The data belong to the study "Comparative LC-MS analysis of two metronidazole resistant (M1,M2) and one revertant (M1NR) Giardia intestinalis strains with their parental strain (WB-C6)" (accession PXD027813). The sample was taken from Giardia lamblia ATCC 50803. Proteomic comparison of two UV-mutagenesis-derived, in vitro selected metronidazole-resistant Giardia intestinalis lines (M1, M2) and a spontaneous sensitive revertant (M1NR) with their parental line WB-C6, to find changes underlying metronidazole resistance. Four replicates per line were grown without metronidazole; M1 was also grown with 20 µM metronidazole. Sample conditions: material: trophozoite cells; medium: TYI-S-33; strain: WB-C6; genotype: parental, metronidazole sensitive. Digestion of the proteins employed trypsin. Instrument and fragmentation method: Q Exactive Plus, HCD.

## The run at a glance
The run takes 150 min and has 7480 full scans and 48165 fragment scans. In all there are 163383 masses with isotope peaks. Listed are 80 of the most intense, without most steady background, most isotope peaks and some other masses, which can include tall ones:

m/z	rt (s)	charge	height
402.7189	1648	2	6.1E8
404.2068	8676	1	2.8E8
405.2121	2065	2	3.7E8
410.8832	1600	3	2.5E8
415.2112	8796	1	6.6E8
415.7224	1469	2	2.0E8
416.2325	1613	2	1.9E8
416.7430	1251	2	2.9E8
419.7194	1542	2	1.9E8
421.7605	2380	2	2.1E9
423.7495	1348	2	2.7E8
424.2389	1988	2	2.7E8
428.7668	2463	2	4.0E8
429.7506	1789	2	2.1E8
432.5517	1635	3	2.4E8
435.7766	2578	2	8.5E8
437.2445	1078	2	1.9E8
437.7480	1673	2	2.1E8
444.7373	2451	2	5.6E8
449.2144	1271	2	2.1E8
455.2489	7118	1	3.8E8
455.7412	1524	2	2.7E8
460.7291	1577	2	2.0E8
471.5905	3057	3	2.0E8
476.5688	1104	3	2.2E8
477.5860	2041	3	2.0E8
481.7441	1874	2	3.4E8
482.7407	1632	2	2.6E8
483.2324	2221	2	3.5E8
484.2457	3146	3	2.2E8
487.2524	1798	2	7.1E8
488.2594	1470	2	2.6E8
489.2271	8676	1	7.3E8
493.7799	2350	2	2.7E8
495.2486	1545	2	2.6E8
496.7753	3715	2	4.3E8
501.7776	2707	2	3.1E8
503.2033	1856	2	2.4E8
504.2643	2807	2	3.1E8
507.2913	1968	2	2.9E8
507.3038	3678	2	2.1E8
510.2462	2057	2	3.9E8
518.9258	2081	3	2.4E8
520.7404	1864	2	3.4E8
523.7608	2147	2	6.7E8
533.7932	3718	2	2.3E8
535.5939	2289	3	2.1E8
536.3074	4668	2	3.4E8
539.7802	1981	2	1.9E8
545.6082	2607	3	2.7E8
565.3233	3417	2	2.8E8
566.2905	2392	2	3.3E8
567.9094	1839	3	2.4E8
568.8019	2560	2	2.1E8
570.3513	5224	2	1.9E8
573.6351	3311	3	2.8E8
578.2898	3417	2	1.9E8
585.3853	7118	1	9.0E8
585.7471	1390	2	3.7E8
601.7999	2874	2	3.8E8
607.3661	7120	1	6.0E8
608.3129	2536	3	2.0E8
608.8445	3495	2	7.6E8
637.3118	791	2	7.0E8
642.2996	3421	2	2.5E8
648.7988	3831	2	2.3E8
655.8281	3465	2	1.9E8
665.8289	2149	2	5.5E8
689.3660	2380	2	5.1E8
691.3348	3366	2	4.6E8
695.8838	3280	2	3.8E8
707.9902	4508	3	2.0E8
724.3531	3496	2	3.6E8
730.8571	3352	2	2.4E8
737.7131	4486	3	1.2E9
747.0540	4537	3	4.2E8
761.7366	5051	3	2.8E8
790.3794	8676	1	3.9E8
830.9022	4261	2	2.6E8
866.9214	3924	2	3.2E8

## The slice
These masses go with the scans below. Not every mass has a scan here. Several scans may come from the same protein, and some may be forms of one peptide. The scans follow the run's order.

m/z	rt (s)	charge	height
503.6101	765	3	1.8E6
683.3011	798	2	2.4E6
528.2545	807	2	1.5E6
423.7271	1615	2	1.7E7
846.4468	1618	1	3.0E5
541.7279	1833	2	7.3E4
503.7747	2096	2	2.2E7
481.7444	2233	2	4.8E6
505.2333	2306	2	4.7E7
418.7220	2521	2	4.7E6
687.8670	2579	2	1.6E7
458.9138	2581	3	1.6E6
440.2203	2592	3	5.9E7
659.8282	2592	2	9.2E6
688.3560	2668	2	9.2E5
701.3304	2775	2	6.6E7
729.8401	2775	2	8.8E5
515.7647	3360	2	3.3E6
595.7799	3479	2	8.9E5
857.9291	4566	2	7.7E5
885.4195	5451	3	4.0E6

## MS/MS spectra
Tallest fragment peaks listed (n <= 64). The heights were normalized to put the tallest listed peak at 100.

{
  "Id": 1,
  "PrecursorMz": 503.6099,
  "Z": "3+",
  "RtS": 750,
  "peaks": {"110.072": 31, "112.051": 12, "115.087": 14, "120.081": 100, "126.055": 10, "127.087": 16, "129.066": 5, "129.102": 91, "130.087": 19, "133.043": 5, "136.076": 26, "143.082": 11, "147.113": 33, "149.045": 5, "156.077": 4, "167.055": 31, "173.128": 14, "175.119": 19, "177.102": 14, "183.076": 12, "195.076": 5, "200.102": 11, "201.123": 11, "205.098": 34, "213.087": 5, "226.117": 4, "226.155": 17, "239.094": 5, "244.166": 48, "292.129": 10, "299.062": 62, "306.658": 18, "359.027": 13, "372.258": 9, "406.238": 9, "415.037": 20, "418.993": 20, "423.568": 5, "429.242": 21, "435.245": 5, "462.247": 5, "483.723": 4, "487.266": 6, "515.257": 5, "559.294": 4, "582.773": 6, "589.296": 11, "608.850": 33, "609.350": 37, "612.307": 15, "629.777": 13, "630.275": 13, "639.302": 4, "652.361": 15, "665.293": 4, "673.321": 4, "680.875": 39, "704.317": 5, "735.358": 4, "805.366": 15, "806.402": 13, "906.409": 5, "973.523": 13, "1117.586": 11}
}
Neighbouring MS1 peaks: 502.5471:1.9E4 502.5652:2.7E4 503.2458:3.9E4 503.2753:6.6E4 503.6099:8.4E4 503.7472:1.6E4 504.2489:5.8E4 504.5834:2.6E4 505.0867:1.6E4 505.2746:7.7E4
Identified fragments: 110.072 imm. H, 120.081 imm. F, 129.102 y1-18, 130.087 y1-17, 147.113 y1, 177.102 a2, 205.098 b2, 226.155 y2-18, 244.166 y2, 292.129 b3, 372.258 y3, 406.238 y11^3+, 435.245 y12^3+, 608.850 y11^2+, 609.350 y11^2+ 13C, 652.361 y12^2+, 680.875 y13^2+
Sequence: FGSPGRPNSHVKPK selected as M+1 [90%]

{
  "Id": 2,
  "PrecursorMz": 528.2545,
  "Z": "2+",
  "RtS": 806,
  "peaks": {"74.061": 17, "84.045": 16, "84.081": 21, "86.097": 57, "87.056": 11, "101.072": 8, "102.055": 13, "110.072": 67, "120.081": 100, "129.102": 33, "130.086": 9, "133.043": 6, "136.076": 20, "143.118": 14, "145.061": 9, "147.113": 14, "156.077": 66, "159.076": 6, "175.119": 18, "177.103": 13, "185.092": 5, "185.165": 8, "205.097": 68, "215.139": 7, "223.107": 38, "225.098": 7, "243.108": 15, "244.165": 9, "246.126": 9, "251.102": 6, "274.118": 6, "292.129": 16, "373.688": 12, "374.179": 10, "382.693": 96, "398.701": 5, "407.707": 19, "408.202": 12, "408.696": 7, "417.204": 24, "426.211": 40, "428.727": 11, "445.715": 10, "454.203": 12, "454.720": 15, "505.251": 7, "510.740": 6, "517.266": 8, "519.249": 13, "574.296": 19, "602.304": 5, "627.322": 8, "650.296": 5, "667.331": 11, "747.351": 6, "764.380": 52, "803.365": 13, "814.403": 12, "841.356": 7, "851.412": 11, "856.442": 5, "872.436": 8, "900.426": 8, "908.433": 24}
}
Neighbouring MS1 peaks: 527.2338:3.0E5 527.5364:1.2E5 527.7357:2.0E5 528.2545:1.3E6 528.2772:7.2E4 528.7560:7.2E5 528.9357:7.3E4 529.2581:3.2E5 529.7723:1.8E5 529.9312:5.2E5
Identified fragments: 87.056 imm. N, 110.072 imm. H, 120.081 imm. F, 145.061 internal GS, 156.077 y1, 177.103 a2, 185.092 internal SP, 205.097 b2, 225.098 y2-18, 243.108 y2, 274.118 b3-18, 292.129 b3, 373.688 y7-18^2+, 374.179 y7-17^2+, 382.693 y7^2+, 417.204 y8-18^2+, 426.211 y8^2+, 445.715 y9-18^2+, 454.203 y4, 454.720 y9^2+, 519.249 parent-18^2+, 602.304 b6, 650.296 y6-17, 667.331 y6, 747.351 y7-17, 764.380 y7, 851.412 y8, 872.436 a9, 900.426 b9, 908.433 y9
Sequence: FGSPGRPNSH [99%]

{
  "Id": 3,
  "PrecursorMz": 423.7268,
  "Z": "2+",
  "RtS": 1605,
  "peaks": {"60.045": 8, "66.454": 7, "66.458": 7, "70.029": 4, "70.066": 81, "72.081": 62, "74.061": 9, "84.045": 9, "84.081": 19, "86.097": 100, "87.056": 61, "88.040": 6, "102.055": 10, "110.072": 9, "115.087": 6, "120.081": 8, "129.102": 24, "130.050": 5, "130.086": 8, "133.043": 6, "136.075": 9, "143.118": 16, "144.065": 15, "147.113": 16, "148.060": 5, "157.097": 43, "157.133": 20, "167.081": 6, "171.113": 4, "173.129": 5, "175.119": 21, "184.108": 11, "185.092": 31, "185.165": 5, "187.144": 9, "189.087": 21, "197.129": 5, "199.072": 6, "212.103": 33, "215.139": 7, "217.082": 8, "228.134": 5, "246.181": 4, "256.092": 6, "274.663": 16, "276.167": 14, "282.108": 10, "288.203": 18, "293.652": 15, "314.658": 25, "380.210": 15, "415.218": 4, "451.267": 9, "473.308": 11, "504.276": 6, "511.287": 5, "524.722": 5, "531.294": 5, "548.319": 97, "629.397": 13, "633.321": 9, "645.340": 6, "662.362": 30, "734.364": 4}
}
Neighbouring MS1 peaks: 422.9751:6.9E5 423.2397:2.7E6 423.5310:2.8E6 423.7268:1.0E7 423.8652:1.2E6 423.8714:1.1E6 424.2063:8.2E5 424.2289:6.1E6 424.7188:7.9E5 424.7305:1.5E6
Identified fragments: 60.045 a1, 70.066 imm. P, 86.097 imm. L/I, 87.056 imm. N, 136.075 imm. Y, 157.097 a2, 167.081 b2-18, 175.119 y1, 184.108 internal PN-28, 185.092 b2, 212.103 internal PN, 274.663 y4^2+, 282.108 b3-17, 288.203 y2, 380.210 y6^2+, 415.218 parent-17^2+, 451.267 y3, 531.294 y4-17, 548.319 y4, 645.340 y5-17, 662.362 y5
Sequence: SPNPYIR [99%]

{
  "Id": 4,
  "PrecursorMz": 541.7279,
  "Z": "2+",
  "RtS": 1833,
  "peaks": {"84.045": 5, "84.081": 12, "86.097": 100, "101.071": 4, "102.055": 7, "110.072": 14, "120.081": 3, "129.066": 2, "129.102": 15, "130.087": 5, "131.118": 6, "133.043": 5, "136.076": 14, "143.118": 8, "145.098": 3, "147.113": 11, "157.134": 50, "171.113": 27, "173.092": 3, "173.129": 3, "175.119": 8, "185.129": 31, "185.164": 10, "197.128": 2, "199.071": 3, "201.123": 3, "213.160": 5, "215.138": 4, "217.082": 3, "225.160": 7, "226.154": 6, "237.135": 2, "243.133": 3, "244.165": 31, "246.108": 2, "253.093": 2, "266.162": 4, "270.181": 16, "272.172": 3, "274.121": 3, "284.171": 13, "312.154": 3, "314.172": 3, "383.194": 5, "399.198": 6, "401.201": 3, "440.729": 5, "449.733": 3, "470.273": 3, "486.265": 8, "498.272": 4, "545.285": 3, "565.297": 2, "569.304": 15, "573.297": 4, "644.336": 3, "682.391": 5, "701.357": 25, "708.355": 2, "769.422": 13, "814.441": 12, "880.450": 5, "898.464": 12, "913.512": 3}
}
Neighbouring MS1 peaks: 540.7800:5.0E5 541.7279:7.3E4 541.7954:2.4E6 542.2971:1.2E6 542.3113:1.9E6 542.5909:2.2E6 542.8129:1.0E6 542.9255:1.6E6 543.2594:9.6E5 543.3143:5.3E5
Identified fragments: none made
Sequence: unknown

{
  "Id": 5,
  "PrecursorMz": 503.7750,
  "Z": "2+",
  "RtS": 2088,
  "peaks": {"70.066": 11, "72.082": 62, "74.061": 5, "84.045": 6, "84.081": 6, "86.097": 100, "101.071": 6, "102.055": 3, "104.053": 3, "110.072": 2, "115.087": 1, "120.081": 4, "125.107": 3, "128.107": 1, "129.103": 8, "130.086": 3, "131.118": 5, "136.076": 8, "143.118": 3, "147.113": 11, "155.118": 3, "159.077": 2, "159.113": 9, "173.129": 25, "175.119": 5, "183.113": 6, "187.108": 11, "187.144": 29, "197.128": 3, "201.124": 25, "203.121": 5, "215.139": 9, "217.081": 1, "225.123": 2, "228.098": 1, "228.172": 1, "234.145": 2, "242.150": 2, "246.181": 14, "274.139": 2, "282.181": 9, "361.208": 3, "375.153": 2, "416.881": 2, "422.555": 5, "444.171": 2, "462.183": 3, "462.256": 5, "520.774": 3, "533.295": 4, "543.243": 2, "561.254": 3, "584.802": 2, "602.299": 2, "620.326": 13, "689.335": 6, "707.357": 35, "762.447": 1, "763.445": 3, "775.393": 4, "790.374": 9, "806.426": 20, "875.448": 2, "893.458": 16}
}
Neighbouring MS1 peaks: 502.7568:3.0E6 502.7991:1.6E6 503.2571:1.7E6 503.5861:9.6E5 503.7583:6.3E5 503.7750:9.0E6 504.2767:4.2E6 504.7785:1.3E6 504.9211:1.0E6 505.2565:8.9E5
Identified fragments: 72.082 imm. V, 74.061 imm. T, 84.081 imm. K-17, 86.097 imm. L/I, 129.103 y1-18, 130.086 y1-17, 147.113 y1, 159.077 internal SA, 159.113 internal SV-28, 173.129 a2, 183.113 b2-18, 187.108 internal SV, 201.124 b2, 217.081 internal TD, 228.172 y2-18, 246.181 y2, 274.139 internal SVS, 282.181 b3-18, 361.208 y3, 375.153 internal SATD, 462.256 y4, 533.295 y5, 620.326 y6, 707.357 y7, 806.426 y8, 875.448 y9-18, 893.458 y9
Sequence: LSVSSATDVK [99%]

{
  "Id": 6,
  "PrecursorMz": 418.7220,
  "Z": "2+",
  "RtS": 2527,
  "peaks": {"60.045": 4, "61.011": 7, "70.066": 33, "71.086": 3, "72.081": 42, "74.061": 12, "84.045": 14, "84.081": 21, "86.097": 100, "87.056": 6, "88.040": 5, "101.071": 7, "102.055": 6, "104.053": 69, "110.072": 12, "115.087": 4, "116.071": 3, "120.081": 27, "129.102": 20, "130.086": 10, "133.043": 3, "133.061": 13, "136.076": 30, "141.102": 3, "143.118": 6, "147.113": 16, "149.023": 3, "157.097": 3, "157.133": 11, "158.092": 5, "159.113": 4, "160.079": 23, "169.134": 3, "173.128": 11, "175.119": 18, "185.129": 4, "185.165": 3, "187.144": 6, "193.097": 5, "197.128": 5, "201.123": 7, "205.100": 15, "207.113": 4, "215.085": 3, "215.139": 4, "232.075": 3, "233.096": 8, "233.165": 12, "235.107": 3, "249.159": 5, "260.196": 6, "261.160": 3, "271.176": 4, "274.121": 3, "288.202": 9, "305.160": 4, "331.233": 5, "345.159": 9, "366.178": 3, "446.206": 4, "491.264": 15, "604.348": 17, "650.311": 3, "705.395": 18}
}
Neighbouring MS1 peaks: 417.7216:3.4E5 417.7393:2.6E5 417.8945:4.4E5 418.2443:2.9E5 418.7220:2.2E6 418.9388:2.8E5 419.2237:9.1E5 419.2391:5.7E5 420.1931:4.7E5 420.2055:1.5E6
Identified fragments: 74.061 imm. T, 84.081 imm. K-17, 86.097 imm. L/I, 104.053 imm. M, 129.102 y1-18, 130.086 y1-17, 133.043 imm. C(cam), 147.113 y1, 205.100 a2, 215.085 b2-18, 233.096 b2, 260.196 y2, 331.233 y3, 345.159 internal IC[Carbamidomethyl]A, 446.206 internal TIC[Carbamidomethyl]A, 491.264 y4, 604.348 y5, 705.395 y6
Sequence: MTIC[Carbamidomethyl]ALK [99%]

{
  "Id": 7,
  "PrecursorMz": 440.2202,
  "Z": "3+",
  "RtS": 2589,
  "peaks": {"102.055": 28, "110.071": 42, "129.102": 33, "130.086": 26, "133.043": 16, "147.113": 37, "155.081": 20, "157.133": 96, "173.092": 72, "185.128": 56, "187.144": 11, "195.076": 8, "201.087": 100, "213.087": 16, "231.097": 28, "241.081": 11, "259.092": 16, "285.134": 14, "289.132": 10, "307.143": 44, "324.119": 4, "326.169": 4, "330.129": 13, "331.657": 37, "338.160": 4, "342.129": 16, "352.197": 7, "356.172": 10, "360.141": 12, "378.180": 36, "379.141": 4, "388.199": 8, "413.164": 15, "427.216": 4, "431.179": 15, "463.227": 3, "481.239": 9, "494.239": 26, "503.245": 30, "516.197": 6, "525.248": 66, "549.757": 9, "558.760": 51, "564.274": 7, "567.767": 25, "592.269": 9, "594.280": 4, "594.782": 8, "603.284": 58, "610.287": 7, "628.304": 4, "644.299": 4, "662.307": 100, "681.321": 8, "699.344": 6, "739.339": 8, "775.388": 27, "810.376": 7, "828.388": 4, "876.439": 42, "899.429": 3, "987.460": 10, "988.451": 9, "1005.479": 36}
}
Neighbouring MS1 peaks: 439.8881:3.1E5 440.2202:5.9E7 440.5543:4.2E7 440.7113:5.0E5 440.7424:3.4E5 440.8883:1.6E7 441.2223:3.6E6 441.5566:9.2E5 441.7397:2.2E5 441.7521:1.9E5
Identified fragments: 102.055 imm. E, 110.071 imm. H, 129.102 y1-18, 130.086 y1-17, 133.043 imm. C(cam), 147.113 y1, 157.133 a2, 173.092 internal AE-28, 185.128 b2, 201.087 internal AE, 213.087 internal ET-18, 231.097 internal ET, 241.081 internal EE-18, 259.092 internal EE, 285.134 internal HF, 289.132 y2-18, 307.143 y2, 330.129 internal AEE, 331.657 y5^2+, 342.129 internal EET-18, 352.197 internal TIH, 356.172 internal HFA, 360.141 internal EET, 378.180 y3, 379.141 internal FAC[Carbamidomethyl], 388.199 y6^2+, 431.179 internal AEET, 481.239 internal ETIH, 494.239 y8-18^2+, 503.245 y8^2+, 525.248 y4, 558.760 y9-18^2+, 567.767 y9^2+, 594.280 y10-18^2+, 603.284 y10^2+, 662.307 y5, 775.388 y6, 876.439 y7, 988.451 y8-17, 1005.479 y8
Sequence: IAEETIHFAC[Carbamidomethyl]K [99%]

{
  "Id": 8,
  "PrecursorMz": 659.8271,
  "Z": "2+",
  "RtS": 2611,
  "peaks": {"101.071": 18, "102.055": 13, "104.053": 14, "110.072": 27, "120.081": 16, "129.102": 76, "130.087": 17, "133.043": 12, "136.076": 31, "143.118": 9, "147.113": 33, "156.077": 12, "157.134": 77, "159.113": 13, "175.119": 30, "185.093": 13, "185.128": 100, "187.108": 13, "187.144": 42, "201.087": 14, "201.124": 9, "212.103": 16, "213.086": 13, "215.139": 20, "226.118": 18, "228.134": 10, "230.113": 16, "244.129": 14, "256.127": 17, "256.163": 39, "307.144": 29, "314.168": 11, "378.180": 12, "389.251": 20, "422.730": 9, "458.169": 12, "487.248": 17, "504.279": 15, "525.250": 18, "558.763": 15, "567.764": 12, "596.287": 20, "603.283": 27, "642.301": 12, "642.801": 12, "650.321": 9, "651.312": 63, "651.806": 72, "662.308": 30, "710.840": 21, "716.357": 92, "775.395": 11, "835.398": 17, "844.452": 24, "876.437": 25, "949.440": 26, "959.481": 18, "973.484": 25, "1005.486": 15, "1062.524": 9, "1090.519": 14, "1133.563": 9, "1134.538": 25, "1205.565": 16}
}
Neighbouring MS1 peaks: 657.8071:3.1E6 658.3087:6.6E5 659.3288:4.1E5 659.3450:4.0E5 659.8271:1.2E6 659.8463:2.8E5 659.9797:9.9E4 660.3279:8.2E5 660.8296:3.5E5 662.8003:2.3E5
Same neutral mass as scan 7, in a different charge state and at about the same time. The peaks in common include that scan's y3, y4, y5, y6, y7, y8, y9^2+ and y10^2+.
Identified fragments: 102.055 imm. E, 110.072 imm. H, 120.081 imm. F, 129.102 y1-18, 130.087 y1-17, 133.043 imm. C(cam), 147.113 y1, 157.134 a2, 185.128 b2, 307.144 y2, 314.168 b3, 378.180 y3, 525.250 y4, 558.763 y9-18^2+, 567.764 y9^2+, 603.283 y10^2+, 651.312 parent-17^2+, 662.308 y5, 775.395 y6, 876.437 y7, 1005.486 y8, 1134.538 y9, 1205.565 y10
Sequence: IAEETIHFAC[Carbamidomethyl]K [99%]
Probably co-isolated: IAALNGQTEIC[Carbamidomethyl]K, charge 2, m/z 659.35; its peaks: 650.321 y5, 835.398 y7, 949.440 y8, 1062.524 y9, 1133.563 y10

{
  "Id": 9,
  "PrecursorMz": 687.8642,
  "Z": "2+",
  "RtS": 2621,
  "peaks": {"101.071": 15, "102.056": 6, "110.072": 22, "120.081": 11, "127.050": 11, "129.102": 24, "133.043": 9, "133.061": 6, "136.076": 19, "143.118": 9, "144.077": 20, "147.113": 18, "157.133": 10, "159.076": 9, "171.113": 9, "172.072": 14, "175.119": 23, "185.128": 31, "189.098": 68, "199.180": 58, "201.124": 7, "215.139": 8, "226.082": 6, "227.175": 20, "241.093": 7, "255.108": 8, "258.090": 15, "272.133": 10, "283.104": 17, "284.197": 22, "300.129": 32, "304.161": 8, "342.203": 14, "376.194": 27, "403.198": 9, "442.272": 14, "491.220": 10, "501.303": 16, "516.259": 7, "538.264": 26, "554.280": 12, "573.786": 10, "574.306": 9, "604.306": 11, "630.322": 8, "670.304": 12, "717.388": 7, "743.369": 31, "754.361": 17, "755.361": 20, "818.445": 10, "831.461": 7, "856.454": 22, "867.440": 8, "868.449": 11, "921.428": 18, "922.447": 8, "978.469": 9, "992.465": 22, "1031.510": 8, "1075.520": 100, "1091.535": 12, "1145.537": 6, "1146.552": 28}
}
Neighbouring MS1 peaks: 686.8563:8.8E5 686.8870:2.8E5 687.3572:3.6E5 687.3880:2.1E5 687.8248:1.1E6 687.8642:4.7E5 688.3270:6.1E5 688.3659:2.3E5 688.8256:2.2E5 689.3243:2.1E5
Identified fragments: 102.056 imm. E, 157.133 a2, 175.119 y1, 185.128 b2, 284.197 b3, 304.161 y2, 921.428 y8, 992.465 y9, 1091.535 y10
Sequence: IAVVASTVTNDER [90%]
Probably co-isolated: IIDYLAEHQNR, charge 2, m/z 686.35; its peaks: 227.175 b2, 342.203 b3, 554.280 y4, 754.361 y6, 867.440 y7, 1145.537 y9

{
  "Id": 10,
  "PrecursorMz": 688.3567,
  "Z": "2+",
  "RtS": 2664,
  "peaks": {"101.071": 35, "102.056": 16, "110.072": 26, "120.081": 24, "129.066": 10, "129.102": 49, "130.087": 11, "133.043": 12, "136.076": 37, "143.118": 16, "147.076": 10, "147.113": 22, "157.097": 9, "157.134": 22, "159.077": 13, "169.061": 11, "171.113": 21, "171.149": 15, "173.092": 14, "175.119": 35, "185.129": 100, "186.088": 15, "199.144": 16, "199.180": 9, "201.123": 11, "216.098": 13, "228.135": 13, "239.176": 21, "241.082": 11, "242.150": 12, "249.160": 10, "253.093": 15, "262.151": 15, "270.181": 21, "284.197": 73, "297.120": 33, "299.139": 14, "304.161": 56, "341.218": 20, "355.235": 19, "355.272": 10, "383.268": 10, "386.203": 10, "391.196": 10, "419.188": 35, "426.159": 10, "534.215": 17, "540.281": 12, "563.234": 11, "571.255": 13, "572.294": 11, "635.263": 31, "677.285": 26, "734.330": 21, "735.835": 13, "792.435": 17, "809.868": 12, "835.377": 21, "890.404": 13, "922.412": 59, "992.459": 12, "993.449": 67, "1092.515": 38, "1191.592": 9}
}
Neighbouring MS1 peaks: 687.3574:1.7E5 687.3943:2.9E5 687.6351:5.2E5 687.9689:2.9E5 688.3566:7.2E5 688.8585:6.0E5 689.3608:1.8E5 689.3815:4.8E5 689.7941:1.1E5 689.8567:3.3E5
Against scan 9, this peptide measures about 0.99 Da heavier. The peaks in common include that scan's b2, b3, y1 and y2. Shifted by that mass: that scan's y8 to 922.412, y9 to 993.449, y10 to 1092.515.
Identified fragments: 102.056 imm. E, 143.118 internal AV-28, 157.134 a2, 159.077 internal AS, 171.113 internal AV, 171.149 internal VV-28, 175.119 y1, 185.129 b2, 199.144 internal VV, 201.123 internal TV, 270.181 internal AVV, 284.197 b3, 304.161 y2, 341.218 internal AVVA, 355.272 a4, 383.268 b4, 419.188 y3, 534.215 y4, 635.263 y5, 734.330 y6, 835.377 y7, 922.412 y8, 993.449 y9, 1092.515 y10, 1191.592 y11
Sequence: IAVVASTVTN[Deamidated]DER [99%]

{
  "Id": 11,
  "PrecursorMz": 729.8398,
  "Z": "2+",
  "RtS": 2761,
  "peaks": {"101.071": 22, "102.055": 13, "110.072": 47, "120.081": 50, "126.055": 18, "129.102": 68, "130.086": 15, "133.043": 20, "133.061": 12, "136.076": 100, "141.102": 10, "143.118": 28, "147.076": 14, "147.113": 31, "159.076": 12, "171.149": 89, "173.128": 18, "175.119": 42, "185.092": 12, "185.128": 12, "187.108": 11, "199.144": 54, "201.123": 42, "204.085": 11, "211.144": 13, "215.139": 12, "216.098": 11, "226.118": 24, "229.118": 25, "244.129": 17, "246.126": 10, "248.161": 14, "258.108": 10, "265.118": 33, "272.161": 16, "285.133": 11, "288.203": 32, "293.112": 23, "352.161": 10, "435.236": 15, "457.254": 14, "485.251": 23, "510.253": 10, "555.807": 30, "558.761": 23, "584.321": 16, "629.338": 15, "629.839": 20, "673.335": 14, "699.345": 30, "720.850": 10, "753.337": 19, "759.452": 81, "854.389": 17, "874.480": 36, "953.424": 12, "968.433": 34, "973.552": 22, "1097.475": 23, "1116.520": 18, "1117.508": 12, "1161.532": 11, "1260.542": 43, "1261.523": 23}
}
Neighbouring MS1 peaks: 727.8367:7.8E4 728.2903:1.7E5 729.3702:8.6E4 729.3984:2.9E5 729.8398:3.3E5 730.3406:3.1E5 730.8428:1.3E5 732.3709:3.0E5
Identified fragments: 102.055 imm. E, 120.081 imm. F, 129.102 y1-18, 130.086 y1-17, 136.076 imm. Y, 147.113 y1, 171.149 a2, 199.144 b2, 248.161 y2, 510.253 y4, 753.337 y6, 854.389 y7, 968.433 y8, 1097.475 y9, 1260.542 y10
Sequence: VVYENTGE[Carbamidomethyl]DFTK [70%]

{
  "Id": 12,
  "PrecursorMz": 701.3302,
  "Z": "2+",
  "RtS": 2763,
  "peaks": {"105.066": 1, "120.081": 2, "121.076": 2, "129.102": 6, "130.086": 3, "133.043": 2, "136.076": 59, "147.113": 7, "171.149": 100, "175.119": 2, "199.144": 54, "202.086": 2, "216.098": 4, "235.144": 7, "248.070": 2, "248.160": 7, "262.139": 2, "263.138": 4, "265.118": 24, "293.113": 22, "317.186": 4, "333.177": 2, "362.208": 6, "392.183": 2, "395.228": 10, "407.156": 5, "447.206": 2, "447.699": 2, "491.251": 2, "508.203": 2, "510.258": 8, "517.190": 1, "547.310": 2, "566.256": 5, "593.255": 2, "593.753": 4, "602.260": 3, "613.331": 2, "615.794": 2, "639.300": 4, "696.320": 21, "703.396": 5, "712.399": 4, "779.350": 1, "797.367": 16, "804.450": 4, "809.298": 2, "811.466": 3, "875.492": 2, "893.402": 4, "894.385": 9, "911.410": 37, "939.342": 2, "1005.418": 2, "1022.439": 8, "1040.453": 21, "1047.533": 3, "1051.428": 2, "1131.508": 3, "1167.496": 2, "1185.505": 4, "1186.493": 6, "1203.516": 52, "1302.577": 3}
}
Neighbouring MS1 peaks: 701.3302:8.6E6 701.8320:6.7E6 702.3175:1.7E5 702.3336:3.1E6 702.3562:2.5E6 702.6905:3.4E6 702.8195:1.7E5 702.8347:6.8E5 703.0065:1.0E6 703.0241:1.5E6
Identified fragments: 120.081 imm. F, 129.102 y1-18, 130.086 y1-17, 136.076 imm. Y, 147.113 y1, 171.149 a2, 199.144 b2, 216.098 internal NT, 235.144 internal VY-28, 248.160 y2, 263.138 internal VY, 265.118 internal YE-28, 293.113 internal YE, 362.208 b3, 392.183 internal VYE, 395.228 y3, 407.156 internal YEN, 447.206 y8-18^2+, 447.699 y8-17^2+, 491.251 b4, 508.203 internal YENT, 510.258 y4, 593.255 y10-18^2+, 593.753 y10-17^2+, 602.260 y10^2+, 639.300 y5, 696.320 y6, 779.350 y7-18, 797.367 y7, 893.402 y8-18, 894.385 y8-17, 911.410 y8, 1022.439 y9-18, 1040.453 y9, 1185.505 y10-18, 1186.493 y10-17, 1203.516 y10, 1302.577 y11
Sequence: VVYENTGEDFTK [99%]

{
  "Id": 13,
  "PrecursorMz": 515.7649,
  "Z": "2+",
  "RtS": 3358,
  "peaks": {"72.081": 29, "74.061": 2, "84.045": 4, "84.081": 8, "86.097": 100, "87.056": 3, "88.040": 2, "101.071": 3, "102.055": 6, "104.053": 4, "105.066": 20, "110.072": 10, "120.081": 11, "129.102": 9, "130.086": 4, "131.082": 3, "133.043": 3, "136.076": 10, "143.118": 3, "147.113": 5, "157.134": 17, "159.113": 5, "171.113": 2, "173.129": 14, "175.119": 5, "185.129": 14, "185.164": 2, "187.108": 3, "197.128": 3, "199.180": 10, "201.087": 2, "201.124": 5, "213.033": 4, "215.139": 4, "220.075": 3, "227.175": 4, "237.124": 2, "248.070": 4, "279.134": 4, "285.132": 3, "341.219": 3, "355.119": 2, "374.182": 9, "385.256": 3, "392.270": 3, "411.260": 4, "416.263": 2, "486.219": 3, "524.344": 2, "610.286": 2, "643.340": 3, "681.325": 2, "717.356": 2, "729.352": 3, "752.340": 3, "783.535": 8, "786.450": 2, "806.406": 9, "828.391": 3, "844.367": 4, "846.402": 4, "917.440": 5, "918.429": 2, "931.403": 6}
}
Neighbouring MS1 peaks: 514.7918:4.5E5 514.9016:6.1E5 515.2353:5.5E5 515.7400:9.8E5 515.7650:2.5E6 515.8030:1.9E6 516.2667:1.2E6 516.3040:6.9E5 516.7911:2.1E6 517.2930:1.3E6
Against scan 7, the neutral mass is about 288.12 Da lighter. The peaks in common include that scan's b2. Moved by the same mass: that scan's y4 to 237.124 (y2 here), y5 to 374.182 (y3 here), y8 to 717.356 (y6 here).
Identified fragments: 74.061 imm. T, 84.045 imm. E-18, 86.097 imm. L/I, 102.055 imm. E, 110.072 imm. H, 120.081 imm. F, 157.134 a2, 185.129 b2, 197.128 internal TI-18, 201.087 internal AE, 215.139 internal TI, 237.124 y2, 374.182 y3, 717.356 y6, 828.391 y7-18, 846.402 y7, 917.440 y8
Sequence: IAEETIHFA [70%]

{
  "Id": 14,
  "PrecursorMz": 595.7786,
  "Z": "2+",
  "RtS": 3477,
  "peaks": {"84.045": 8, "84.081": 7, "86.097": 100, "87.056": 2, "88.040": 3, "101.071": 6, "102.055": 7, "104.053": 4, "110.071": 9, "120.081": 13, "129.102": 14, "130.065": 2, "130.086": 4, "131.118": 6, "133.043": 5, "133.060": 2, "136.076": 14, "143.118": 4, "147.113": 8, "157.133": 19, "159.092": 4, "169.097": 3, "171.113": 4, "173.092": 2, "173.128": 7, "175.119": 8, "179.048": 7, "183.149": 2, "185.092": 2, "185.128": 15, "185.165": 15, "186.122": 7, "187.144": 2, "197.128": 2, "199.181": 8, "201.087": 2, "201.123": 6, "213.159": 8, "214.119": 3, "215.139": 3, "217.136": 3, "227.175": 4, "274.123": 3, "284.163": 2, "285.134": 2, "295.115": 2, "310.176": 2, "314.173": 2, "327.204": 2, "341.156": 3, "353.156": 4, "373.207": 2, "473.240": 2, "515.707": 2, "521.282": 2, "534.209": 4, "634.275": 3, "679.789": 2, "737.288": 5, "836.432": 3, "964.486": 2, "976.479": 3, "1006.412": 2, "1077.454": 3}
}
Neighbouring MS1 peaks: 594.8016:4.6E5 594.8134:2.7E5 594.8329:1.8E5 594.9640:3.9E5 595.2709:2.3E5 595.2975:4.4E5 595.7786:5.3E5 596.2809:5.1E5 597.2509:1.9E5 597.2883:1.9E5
Identified fragments: 84.045 imm. E-18, 86.097 imm. L/I, 102.055 imm. E, 110.071 imm. H, 120.081 imm. F, 133.043 imm. C(cam), 157.133 a2, 173.092 internal AE-28, 179.048 y1, 185.128 b2, 187.144 internal TI-28, 197.128 internal TI-18, 201.087 internal AE, 215.139 internal TI, 285.134 internal HF, 314.173 b3, 534.209 y4, 1006.412 y8, 1077.454 y9
Sequence: IAEETIHFAC[Carbamidomethyl] [35%]

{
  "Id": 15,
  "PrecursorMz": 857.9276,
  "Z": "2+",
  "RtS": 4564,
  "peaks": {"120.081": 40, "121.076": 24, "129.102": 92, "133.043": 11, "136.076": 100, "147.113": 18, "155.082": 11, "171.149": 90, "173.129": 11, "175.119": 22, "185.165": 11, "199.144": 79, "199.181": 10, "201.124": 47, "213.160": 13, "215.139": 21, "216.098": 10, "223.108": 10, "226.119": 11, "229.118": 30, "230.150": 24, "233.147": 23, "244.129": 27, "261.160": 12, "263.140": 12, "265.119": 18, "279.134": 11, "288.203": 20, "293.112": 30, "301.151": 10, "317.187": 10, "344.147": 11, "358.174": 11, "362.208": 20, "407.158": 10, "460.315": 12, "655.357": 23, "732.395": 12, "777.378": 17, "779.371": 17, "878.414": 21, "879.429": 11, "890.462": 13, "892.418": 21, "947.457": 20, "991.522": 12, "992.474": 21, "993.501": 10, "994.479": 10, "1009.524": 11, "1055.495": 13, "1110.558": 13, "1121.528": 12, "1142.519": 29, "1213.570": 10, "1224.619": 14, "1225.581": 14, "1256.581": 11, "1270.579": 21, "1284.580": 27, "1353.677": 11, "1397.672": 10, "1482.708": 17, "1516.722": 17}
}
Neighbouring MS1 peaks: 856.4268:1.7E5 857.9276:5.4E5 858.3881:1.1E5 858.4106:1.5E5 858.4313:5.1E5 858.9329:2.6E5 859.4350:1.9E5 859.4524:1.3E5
Compared with scan 12, the neutral mass is about 313.19 Da heavier. Recurring here: that scan's b2 and b3. Moved by the same mass: that scan's y1 to 460.315 (y4 here), y6 to 1009.524 (y9 here), y7 to 1110.558 (y10 here), y8 to 1224.619 (y11 here), y9 to 1353.677 (y12 here).
Identified fragments: 120.081 imm. F, 136.076 imm. Y, 171.149 a2, 199.144 b2, 215.139 y2-18, 233.147 y2, 362.208 b3, 407.158 internal YEN, 460.315 y4, 892.418 b8, 991.522 y9-18, 1009.524 y9, 1110.558 y10, 1224.619 y11, 1353.677 y12, 1482.708 b13, 1516.722 y13
Sequence: VVYENTGEDFTKVLT [99%]

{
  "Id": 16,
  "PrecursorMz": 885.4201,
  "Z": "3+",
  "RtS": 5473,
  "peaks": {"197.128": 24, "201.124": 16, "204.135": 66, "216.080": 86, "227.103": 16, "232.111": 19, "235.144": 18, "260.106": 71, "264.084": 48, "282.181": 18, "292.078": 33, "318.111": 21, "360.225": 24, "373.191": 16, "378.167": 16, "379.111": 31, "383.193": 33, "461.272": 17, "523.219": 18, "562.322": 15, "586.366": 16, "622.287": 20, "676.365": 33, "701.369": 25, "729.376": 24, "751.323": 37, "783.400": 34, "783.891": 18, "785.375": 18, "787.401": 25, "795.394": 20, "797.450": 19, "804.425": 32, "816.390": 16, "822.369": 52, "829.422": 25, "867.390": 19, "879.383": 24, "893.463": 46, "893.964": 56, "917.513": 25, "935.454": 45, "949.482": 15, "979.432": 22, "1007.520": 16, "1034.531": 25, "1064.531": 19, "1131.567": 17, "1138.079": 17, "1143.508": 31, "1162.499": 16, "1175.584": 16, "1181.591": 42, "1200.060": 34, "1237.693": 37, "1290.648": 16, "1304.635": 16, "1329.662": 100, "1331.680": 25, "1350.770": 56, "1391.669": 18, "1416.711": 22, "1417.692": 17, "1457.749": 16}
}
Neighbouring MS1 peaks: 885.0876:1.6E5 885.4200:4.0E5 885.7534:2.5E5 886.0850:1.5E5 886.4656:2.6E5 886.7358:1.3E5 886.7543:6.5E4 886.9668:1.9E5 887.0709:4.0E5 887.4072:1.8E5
Identified fragments: 264.084 a2, 292.078 b2, 373.191 internal C[Carbamidomethyl]VL, 379.111 b3, 586.366 y5, 729.376 y13^2+, 785.375 y14-17^2+, 829.422 y15^2+, 1064.531 y19^2+, 1131.567 y10, 1138.079 y20^2+, 1181.591 y21^2+, 1329.662 y12, 1457.749 y13
Sequence: C[Carbamidomethyl]MSFDELLAEKPTGDNC[Carbamidomethyl]VLLQGR selected as M+1 [90%]

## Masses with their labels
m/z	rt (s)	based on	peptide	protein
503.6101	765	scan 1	FGSPGRPNSHVKPK selected as M+1	Ribosomal protein L18 (A8B4T7)
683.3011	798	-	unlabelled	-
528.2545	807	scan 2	FGSPGRPNSH	Ribosomal protein L18 (A8B4T7)
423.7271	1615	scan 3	SPNPYIR	Ribosomal protein L18 (A8B4T7)
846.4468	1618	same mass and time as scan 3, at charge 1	SPNPYIR	Ribosomal protein L18 (A8B4T7)
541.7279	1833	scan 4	unlabelled	-
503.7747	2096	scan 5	LSVSSATDVK	Wos2 protein (A8BM82)
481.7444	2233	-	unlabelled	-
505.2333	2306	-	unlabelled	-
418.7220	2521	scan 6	MTIC[Carbamidomethyl]ALK	Ribosomal protein L18 (A8B4T7)
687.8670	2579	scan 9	IAVVASTVTNDER	Ribosomal protein L18 (A8B4T7)
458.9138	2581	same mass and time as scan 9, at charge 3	IAVVASTVTNDER	Ribosomal protein L18 (A8B4T7)
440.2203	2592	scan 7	IAEETIHFAC[Carbamidomethyl]K	Wos2 protein (A8BM82)
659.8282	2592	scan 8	IAEETIHFAC[Carbamidomethyl]K	Wos2 protein (A8BM82)
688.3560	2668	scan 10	IAVVASTVTN[Deamidated]DER	Ribosomal protein L18 (A8B4T7)
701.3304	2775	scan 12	VVYENTGEDFTK	Ribosomal protein L18 (A8B4T7)
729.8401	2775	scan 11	VVYENTGE[Carbamidomethyl]DFTK (uncertain)	Ribosomal protein L18 (A8B4T7), if the peptide is right
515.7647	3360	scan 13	IAEETIHFA (uncertain)	Wos2 protein (A8BM82), if the peptide is right
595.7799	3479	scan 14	IAEETIHFAC[Carbamidomethyl] (only a guess)	Wos2 protein (A8BM82), if the peptide is right
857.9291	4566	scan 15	VVYENTGEDFTKVLT	Ribosomal protein L18 (A8B4T7)
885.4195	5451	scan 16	C[Carbamidomethyl]MSFDELLAEKPTGDNC[Carbamidomethyl]VLLQGR selected as M+1	Ribosomal protein L18 (A8B4T7)

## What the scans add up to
- Scans 1, 2, 3, 6, 9, 10, 12, 15 and 16: 8 peptides of Ribosomal protein L18 (GL50803_0011950, A8B4T7). These scans cover residues 21-27, 35-49, 78-90, 97-103, 119-141 and 151-164 of its 179 residues. Scan 11 may belong here too.
- Scans 5, 7 and 8: 2 peptides of Wos2 protein (GL50803_0010429, A8BM82). These scans cover residues 19-28 and 31-41 of its 185 residues. Scans 13 and 14 may belong here too.